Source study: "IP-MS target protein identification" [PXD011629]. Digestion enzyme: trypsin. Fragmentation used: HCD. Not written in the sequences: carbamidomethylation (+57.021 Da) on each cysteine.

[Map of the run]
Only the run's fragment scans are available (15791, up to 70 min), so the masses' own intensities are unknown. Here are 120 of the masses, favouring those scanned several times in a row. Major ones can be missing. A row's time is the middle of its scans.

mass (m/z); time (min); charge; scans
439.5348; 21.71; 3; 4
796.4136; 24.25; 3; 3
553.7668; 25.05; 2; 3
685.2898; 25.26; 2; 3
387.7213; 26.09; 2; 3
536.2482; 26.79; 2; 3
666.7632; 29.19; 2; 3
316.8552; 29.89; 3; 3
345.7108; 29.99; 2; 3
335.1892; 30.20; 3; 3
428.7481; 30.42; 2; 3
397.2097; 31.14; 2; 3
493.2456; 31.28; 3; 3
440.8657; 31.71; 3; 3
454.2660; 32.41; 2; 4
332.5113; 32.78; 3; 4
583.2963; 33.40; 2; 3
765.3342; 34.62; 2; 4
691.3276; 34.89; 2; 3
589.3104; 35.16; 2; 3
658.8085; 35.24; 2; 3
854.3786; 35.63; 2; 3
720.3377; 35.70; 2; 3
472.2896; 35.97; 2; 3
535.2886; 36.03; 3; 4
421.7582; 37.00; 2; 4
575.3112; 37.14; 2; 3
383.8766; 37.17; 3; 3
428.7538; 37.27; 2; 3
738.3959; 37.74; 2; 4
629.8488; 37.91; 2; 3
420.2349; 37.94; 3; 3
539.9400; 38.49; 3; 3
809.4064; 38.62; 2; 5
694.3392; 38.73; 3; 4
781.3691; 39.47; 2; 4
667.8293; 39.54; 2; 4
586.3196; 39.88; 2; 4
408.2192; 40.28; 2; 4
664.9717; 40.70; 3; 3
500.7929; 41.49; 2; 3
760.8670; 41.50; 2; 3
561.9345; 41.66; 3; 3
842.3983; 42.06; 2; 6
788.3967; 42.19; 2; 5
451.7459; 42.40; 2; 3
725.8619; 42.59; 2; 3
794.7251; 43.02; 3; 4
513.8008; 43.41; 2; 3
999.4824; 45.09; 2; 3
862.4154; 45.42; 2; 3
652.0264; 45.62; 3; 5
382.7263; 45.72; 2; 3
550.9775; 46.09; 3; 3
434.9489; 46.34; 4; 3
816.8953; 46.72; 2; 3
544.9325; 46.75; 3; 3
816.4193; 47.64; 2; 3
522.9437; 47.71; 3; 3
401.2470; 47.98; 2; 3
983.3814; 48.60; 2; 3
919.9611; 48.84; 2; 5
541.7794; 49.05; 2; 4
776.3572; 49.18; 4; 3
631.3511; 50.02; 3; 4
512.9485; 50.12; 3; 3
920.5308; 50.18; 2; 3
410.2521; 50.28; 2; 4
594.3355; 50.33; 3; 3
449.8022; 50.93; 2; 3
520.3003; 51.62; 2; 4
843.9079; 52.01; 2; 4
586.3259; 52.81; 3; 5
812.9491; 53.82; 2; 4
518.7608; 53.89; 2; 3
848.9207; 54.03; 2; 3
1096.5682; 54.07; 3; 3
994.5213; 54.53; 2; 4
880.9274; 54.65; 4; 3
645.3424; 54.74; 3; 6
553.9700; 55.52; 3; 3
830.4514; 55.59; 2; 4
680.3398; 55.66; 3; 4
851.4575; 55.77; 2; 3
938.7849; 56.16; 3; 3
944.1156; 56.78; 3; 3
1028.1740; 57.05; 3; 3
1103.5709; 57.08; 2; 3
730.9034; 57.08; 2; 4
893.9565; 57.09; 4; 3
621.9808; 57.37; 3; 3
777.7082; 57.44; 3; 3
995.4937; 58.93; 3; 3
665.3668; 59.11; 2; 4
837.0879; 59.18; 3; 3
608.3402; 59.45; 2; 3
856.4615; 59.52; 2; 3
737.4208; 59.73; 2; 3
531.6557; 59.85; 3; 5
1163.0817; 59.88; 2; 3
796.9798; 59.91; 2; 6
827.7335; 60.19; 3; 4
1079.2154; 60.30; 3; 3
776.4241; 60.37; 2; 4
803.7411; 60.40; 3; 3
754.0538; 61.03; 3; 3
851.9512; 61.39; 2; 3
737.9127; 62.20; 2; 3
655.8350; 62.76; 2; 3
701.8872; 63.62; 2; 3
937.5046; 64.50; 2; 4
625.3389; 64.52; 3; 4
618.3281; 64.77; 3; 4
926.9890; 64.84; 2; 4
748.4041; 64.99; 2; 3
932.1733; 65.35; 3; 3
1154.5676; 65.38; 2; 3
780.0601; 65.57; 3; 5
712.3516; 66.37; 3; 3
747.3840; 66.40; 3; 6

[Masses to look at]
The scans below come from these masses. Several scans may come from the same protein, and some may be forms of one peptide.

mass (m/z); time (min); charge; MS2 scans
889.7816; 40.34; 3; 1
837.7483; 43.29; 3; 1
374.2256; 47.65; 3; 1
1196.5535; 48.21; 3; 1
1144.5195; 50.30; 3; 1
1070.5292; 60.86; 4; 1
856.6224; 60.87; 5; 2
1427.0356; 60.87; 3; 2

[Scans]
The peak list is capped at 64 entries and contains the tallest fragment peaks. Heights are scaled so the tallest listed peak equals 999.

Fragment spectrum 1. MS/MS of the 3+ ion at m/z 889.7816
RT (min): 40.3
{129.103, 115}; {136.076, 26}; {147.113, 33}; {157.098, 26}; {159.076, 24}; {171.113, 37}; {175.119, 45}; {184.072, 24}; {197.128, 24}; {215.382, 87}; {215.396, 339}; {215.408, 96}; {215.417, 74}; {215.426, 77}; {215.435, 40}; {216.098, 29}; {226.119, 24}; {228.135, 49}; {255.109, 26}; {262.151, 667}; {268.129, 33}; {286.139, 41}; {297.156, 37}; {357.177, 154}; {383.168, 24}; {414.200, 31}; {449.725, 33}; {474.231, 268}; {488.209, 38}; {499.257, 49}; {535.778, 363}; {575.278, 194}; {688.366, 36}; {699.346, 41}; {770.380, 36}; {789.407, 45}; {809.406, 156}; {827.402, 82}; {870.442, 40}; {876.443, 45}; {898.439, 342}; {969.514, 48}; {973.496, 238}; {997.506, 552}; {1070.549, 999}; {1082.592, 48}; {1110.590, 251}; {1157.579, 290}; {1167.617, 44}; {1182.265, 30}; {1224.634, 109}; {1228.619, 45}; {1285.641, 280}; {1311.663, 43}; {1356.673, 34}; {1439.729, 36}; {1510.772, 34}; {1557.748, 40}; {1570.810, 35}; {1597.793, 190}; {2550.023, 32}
Candidates, best first:
1. REIGGGEAGAVIGGSAGASPPSTLTPDSR (firm, 99%)
Source protein: Induced myeloid leukemia cell differentiation protein Mcl-1 (MCL1, Q07820, Homo sapiens)
Labelled peaks: 175.119 y1; 262.151 y2; 474.231 y4; 575.278 y5; 688.366 y6; 789.407 y7; 876.443 y8; 973.496 y9; 1070.549 y10; 535.778 y10++; 1157.579 y11; 1228.619 y12; 1285.641 y13; 1356.673 y14; 1557.748 y17; 699.346 b7; 770.380 b8; 827.402 b9; 414.200 b9++; 898.439 b10; 449.725 b10++; 997.506 b11; 499.257 b11++; 1110.590 b12; 1167.617 b13; 1224.634 b14; 1311.663 b15; 1439.729 b17; 1510.772 b18; 1597.793 b19; 870.442 a10; 969.514 a11; 1082.592 a12; 159.076 SA internal; 171.113 IG internal; 216.098 GSA internal; 228.135 IGG internal; 268.129 PST-H2O internal; 286.139 PST internal; 357.177 EIGG internal

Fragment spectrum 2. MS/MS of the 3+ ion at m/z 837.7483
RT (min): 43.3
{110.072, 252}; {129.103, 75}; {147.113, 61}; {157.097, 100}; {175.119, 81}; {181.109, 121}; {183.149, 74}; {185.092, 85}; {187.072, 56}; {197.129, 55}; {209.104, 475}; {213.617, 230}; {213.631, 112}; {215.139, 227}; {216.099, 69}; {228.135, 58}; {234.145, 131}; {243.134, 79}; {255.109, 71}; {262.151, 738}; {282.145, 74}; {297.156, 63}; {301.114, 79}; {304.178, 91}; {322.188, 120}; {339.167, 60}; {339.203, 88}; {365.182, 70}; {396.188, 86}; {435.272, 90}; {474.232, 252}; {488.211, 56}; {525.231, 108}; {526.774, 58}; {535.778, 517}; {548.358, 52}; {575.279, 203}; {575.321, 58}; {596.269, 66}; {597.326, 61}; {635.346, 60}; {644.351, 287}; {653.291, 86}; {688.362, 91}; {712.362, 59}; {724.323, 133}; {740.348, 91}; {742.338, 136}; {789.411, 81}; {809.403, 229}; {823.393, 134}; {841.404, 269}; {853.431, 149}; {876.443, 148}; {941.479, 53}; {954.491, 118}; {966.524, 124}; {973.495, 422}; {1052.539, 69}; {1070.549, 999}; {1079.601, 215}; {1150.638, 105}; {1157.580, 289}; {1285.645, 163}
Against scan 1, the neutral mass is about 156.10 Da lighter. The peaks in common include that scan's y6, y7, y8, y9, y10, y10++, y11 and y13. Shifted by that mass: that scan's b10 to 742.338 (b9 here), b11 to 841.404 (b10 here), b12 to 954.491 (b11 here).
Candidates, best first:
1. EIGGGEAGAVIGGSAGASPPSTLTPDSR (firm, 99%)
Source protein: Induced myeloid leukemia cell differentiation protein Mcl-1 (MCL1, Q07820, Homo sapiens)
Labelled peaks: 175.119 y1; 262.151 y2; 474.232 y4; 575.279 y5; 688.362 y6; 789.411 y7; 876.443 y8; 973.495 y9; 1070.549 y10; 535.778 y10++; 1157.580 y11; 1285.645 y13; 243.134 b2; 742.338 b9; 841.404 b10; 954.491 b11; 1052.539 y10-H2O; 526.774 y10-H2O++; 282.145 b3-H2O; 339.167 b4-H2O; 396.188 b5-H2O; 525.231 b6-H2O; 596.269 b7-H2O; 653.291 b8-H2O; 724.323 b9-H2O; 823.393 b10-H2O; 215.139 a2; 157.097 SP-CO internal; 185.092 SP internal; 187.072 GE internal; 216.099 GSA internal; 228.135 IGG internal; 301.114 GGGE internal; 597.326 PPSTLT internal

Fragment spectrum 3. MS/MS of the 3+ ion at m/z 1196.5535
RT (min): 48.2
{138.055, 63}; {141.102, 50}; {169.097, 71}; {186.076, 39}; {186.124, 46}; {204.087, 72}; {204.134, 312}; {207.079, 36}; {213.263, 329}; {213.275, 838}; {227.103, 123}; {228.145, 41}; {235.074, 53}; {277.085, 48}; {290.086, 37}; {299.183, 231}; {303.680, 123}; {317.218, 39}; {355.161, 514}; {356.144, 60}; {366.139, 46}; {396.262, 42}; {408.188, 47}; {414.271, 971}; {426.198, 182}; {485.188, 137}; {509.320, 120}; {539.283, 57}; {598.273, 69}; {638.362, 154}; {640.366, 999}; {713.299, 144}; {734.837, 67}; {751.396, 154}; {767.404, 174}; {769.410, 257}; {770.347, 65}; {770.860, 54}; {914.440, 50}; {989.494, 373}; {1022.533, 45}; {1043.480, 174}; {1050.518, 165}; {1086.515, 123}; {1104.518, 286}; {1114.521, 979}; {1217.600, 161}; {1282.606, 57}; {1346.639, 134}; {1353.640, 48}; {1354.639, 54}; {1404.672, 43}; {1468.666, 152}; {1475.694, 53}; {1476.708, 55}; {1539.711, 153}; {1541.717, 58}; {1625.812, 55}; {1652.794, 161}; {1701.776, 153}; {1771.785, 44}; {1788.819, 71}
Candidates, best first:
1. RAAPLEEM[Oxidation]EAPAADAIM[Oxidation]SPEEELDGYEPEPLGK (firm, 99%)
Source protein: Induced myeloid leukemia cell differentiation protein Mcl-1 (MCL1, Q07820, Homo sapiens)
Labelled peaks: 204.134 y2; 317.218 y3; 414.271 y4; 640.366 y6; 769.410 y7; 989.494 y9; 1104.518 y10; 1217.600 y11; 1346.639 y12; 1475.694 y13; 1701.776 y15; 1788.819 y16; 228.145 b2; 299.183 b3; 509.320 b5; 638.362 b6; 767.404 b7; 914.440 b8; 1043.480 b9; 1114.521 b10; 1282.606 b12; 1353.640 b13; 1468.666 b14; 734.837 b14++; 1539.711 b15; 1652.794 b16; 186.124 y2-H2O; 396.262 y4-H2O; 751.396 y7-H2O; 1086.515 y10-H2O; 1771.785 y16-NH3; 1050.518 b10-CH4SO; 1404.672 b14-CH4SO; 141.102 AP-CO internal; 169.097 AP internal; 207.079 M[Oxidation]S-CO internal; 227.103 PE internal; 235.074 M[Oxidation]S internal; 277.085 EM[Oxidation] internal; 355.161 PAAD internal; 356.144 PEE internal; 426.198 PAADA internal; 485.188 PEEE internal; 539.283 PAADAI internal; 598.273 PEEEL internal; 713.299 PEEELD internal; 1354.639 b13 iso1; 1476.708 y13 iso1

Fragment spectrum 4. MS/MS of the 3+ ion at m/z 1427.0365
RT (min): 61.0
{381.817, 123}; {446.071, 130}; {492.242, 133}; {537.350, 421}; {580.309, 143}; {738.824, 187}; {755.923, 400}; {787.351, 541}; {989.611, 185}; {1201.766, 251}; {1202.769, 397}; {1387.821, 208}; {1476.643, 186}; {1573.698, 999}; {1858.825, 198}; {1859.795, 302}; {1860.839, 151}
Candidates, best first:
1. RPAVLPLLELVGESGNNTSTDGSLPSTPPPAEEEEDELYR (tentative, 60%)
Source protein: Induced myeloid leukemia cell differentiation protein Mcl-1 (MCL1, Q07820, Homo sapiens), if the peptide is right
Labelled peaks: 580.309 y4; 1476.643 y12; 738.824 y12++; 1573.698 y13; 787.351 y13++; 1858.825 y16; 537.350 b5; 989.611 b9; 1201.766 b11; 1387.821 b13; 492.242 PPPAE internal

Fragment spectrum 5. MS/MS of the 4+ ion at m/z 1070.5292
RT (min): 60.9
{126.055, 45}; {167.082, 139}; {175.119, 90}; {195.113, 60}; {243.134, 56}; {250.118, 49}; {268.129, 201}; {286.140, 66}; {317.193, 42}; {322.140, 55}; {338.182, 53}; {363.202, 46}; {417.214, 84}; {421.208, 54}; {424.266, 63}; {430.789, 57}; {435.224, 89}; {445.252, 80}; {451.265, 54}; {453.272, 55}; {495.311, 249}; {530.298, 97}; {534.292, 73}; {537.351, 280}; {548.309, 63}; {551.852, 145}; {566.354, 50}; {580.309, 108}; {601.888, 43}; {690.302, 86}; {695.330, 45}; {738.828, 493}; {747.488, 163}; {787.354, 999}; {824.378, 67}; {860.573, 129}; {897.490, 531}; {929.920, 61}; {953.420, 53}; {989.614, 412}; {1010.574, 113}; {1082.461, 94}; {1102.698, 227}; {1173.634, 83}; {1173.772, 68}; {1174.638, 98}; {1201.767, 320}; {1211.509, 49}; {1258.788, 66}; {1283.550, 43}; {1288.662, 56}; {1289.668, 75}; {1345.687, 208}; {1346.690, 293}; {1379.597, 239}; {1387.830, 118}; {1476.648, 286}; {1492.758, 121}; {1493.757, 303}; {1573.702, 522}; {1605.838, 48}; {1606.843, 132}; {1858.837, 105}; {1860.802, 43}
Candidates, best first:
1. RPAVLPLLELVGESGNNTSTDGSLPSTPPPAEEEEDELYR (firm, 99%)
Source protein: Induced myeloid leukemia cell differentiation protein Mcl-1 (MCL1, Q07820, Homo sapiens)
Labelled peaks: 175.119 y1; 338.182 y2; 451.265 y3; 580.309 y4; 695.330 y5; 824.378 y6; 953.420 y7; 1082.461 y8; 1211.509 y9; 1379.597 y11; 690.302 y11++; 1476.648 y12; 738.828 y12++; 1573.702 y13; 787.354 y13++; 1858.837 y16; 929.920 y16++; 424.266 b4; 537.351 b5; 747.488 b7; 860.573 b8; 430.789 b8++; 989.614 b9; 495.311 b9++; 1102.698 b10; 551.852 b10++; 1201.767 b11; 1258.788 b12; 1387.830 b13; 1173.772 a11; 195.113 PP internal; 243.134 LE internal; 268.129 VGE-H2O internal; 286.140 VGE internal; 363.202 PPPA internal; 453.272 PLLE internal; 566.354 PLLEL internal

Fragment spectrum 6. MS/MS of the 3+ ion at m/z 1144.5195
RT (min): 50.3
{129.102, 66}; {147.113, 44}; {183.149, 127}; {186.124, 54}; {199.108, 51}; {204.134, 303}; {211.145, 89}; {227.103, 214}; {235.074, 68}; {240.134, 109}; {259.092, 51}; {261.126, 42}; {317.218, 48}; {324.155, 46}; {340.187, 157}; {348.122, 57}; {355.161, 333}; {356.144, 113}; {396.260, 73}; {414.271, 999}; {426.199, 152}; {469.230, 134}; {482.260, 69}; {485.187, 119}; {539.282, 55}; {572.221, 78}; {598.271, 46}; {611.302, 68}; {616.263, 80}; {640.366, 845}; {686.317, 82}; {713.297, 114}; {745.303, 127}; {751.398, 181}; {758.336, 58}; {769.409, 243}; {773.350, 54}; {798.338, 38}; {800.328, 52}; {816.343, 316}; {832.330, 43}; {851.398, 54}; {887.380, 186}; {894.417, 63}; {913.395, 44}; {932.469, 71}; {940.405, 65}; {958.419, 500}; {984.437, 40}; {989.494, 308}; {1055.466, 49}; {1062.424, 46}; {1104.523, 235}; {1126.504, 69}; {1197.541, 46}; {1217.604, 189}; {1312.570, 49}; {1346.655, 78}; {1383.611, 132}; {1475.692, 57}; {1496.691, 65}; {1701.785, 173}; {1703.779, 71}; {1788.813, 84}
Against scan 3, this peptide measures about 156.10 Da lighter. Shared peaks include scan 3's y7, y9, y10, y11, y12, y13, y15 and y16. Shifted by that mass: scan 3's b6 to 482.260 (b5 here), b7 to 611.302 (b6 here), b8 to 758.336 (b7 here), b9 to 887.380 (b8 here), b10 to 958.419 (b9 here).
Candidates, best first:
1. AAPLEEM[Oxidation]EAPAADAIM[Oxidation]SPEEELDGYEPEPLGK (firm, 99%)
Source protein: Induced myeloid leukemia cell differentiation protein Mcl-1 (MCL1, Q07820, Homo sapiens)
Labelled peaks: 147.113 y1; 204.134 y2; 317.218 y3; 414.271 y4; 640.366 y6; 769.409 y7; 932.469 y8; 989.494 y9; 1104.523 y10; 1217.604 y11; 1346.655 y12; 1475.692 y13; 1701.785 y15; 851.398 y15++; 1788.813 y16; 240.134 b3; 482.260 b5; 611.302 b6; 758.336 b7; 887.380 b8; 958.419 b9; 1055.466 b10; 1126.504 b11; 1197.541 b12; 1312.570 b13; 1383.611 b14; 1496.691 b15; 129.102 y1-H2O; 186.124 y2-H2O; 396.260 y4-H2O; 751.398 y7-H2O; 894.417 b9-CH4SO; 940.405 b9-H2O; 183.149 PL-CO internal; 199.108 PE-CO internal; 211.145 PL internal; 227.103 PE internal; 235.074 M[Oxidation]S internal; 259.092 EE internal; 261.126 IM[Oxidation] internal; 324.155 PEP internal; 340.187 PLE internal; 348.122 M[Oxidation]EA internal; 355.161 PAAD internal; 356.144 PEE internal; 426.199 PAADA internal; 469.230 PLEE internal; 485.187 PEEE internal; 539.282 PAADAI internal; 598.271 PEEEL internal; 616.263 PLEEM[Oxidation] internal; 713.297 PEEELD internal; 745.303 PLEEM[Oxidation]E internal

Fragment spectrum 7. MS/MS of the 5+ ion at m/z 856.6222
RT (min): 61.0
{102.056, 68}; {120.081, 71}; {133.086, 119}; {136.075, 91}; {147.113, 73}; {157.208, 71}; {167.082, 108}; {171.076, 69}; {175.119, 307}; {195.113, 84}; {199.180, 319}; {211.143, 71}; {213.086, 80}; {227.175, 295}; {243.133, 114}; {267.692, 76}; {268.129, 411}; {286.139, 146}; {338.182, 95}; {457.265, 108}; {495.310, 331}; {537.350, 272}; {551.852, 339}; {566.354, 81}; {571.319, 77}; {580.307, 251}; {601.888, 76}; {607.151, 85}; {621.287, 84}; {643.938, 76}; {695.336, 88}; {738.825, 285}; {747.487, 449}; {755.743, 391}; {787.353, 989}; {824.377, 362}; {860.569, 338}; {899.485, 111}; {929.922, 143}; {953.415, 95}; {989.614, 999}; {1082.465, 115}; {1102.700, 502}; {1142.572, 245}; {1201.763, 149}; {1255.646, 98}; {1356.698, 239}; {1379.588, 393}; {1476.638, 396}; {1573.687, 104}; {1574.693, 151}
The same neutral mass as scan 5, at another charge and at about the same time. Recurring here: scan 5's y7, y8, y11, y12, y12++, y13, y13++ and y16++.
Candidates, best first:
1. RPAVLPLLELVGESGNNTSTDGSLPSTPPPAEEEEDELYR (good, 90%)
Source protein: Induced myeloid leukemia cell differentiation protein Mcl-1 (MCL1, Q07820, Homo sapiens)
Labelled peaks: 175.119 y1; 338.182 y2; 580.307 y4; 695.336 y5; 824.377 y6; 953.415 y7; 1082.465 y8; 1379.588 y11; 1476.638 y12; 738.825 y12++; 1573.687 y13; 787.353 y13++; 929.922 y16++; 537.350 b5; 747.487 b7; 860.569 b8; 989.614 b9; 495.310 b9++; 1102.700 b10; 551.852 b10++; 1201.763 b11; 195.113 PP internal; 199.180 LL-CO internal; 211.143 LP internal; 227.175 LL internal; 243.133 LE internal; 268.129 VGE-H2O internal; 286.139 VGE internal; 566.354 PLLEL internal; 621.287 PPPAEE internal; 102.056 Imm-E; 136.075 Imm-Y; 1574.693 y13 iso1

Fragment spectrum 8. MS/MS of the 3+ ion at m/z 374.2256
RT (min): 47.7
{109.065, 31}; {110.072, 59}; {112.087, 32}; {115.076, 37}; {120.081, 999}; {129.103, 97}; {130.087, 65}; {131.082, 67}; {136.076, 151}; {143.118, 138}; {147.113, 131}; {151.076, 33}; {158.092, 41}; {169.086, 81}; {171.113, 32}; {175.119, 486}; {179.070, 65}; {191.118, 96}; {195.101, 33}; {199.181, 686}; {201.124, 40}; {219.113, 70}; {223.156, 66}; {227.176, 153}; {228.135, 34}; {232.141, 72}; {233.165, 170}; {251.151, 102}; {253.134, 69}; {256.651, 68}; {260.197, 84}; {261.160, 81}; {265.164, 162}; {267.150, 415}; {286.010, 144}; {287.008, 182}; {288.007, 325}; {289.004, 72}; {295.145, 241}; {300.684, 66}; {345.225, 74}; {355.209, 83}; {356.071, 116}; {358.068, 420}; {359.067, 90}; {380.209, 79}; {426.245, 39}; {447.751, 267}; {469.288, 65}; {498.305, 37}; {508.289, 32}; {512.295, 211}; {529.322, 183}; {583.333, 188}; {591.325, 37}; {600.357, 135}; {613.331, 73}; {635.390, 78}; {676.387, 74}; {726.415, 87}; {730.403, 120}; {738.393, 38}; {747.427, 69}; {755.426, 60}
Candidates, best first:
1. LLFFAPTRR (firm, 99%)
Source protein: Induced myeloid leukemia cell differentiation protein Mcl-1 (MCL1, Q07820, Homo sapiens)
Labelled peaks: 175.119 y1; 529.322 y4; 265.164 y4++; 600.357 y5; 300.684 y5++; 747.427 y6; 447.751 y7++; 227.176 b2; 158.092 y1-NH3; 512.295 y4-NH3; 256.651 y4-NH3++; 583.333 y5-NH3; 730.403 y6-NH3; 199.181 a2; 191.118 FA-CO internal; 219.113 FA internal; 233.165 LF-CO internal; 261.160 LF internal; 267.150 FF-CO internal; 295.145 FF internal; 355.209 PTR internal; 426.245 APTR internal; 112.087 Imm-R-NH3; 120.081 Imm-F

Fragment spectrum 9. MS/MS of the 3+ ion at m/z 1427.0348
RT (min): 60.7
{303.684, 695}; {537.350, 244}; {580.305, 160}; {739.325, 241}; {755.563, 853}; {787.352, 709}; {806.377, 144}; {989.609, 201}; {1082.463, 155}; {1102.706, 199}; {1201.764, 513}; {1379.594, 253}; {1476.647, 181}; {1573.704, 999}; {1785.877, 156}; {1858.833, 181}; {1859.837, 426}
Same neutral mass as scan 5, in a different charge state and at about the same time. Shared peaks include that scan's b11, y4, y8, y11, y12, y13, y13++ and y16.
Candidates, best first:
1. RPAVLPLLELVGESGNNTSTDGSLPSTPPPAEEEEDELYR (good, 90%)
Source protein: Induced myeloid leukemia cell differentiation protein Mcl-1 (MCL1, Q07820, Homo sapiens)
Labelled peaks: 580.305 y4; 1082.463 y8; 1379.594 y11; 1476.647 y12; 1573.704 y13; 787.352 y13++; 1858.833 y16; 537.350 b5; 989.609 b9; 1102.706 b10; 1201.764 b11

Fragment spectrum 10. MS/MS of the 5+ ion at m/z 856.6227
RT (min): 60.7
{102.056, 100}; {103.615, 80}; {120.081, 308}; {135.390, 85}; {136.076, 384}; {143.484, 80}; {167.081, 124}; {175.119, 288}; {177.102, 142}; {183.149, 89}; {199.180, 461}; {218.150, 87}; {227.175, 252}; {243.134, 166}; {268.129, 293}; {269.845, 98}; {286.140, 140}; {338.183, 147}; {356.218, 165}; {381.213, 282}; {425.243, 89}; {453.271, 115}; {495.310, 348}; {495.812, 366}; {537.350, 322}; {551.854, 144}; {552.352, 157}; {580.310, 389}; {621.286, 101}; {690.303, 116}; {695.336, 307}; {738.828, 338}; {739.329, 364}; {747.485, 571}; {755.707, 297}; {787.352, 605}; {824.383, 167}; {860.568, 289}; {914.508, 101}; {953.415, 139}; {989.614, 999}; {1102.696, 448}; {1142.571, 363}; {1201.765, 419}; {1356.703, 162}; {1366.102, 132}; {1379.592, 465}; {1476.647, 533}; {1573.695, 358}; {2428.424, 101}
Same precursor as scan 7 and at about the same time. The peaks in common include scan 7's y5, y6, y7, y11, y12, y12++, y13 and y13++.
Candidates, best first:
1. RPAVLPLLELVGESGNNTSTDGSLPSTPPPAEEEEDELYR (good, 90%)
Source protein: Induced myeloid leukemia cell differentiation protein Mcl-1 (MCL1, Q07820, Homo sapiens)
Labelled peaks: 175.119 y1; 338.183 y2; 580.310 y4; 695.336 y5; 824.383 y6; 953.415 y7; 1379.592 y11; 690.303 y11++; 1476.647 y12; 738.828 y12++; 1573.695 y13; 787.352 y13++; 537.350 b5; 747.485 b7; 860.568 b8; 989.614 b9; 495.310 b9++; 1102.696 b10; 551.854 b10++; 1201.765 b11; 1366.102 y25-NH3++; 243.134 LE internal; 268.129 VGE-H2O internal; 286.140 VGE internal; 453.271 PLLE internal; 621.286 PPPAEE internal; 102.056 Imm-E; 136.076 Imm-Y; 495.812 b9++ iso1; 552.352 b10++ iso1; 739.329 y12++ iso1
Further peaks fit a co-eluting peptide: LLETIDQLYLEYAK/2 at m/z 856.46, with 218.150 y2; 227.175 b2; 356.218 b3; 381.213 y3; 1142.571 y9; 1356.703 y11

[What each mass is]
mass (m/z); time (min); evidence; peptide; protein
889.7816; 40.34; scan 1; REIGGGEAGAVIGGSAGASPPSTLTPDSR; MCL1
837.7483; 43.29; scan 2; EIGGGEAGAVIGGSAGASPPSTLTPDSR; MCL1
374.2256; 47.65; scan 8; LLFFAPTRR; MCL1
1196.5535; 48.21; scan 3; RAAPLEEM[Oxidation]EAPAADAIM[Oxidation]SPEEELDGYEPEPLGK; MCL1
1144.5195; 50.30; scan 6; AAPLEEM[Oxidation]EAPAADAIM[Oxidation]SPEEELDGYEPEPLGK; MCL1
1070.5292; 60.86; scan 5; RPAVLPLLELVGESGNNTSTDGSLPSTPPPAEEEEDELYR; MCL1
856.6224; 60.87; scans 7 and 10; RPAVLPLLELVGESGNNTSTDGSLPSTPPPAEEEEDELYR; MCL1
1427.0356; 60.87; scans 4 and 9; RPAVLPLLELVGESGNNTSTDGSLPSTPPPAEEEEDELYR; MCL1

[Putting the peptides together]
- Scans 1, 2, 3, 5, 6, 7, 8, 9 and 10: 6 peptides of Induced myeloid leukemia cell differentiation protein Mcl-1 (MCL1, Q07820, Homo sapiens). These scans cover residues 46-74 and 96-176 of its 350 residues. Scan 4 may belong here too.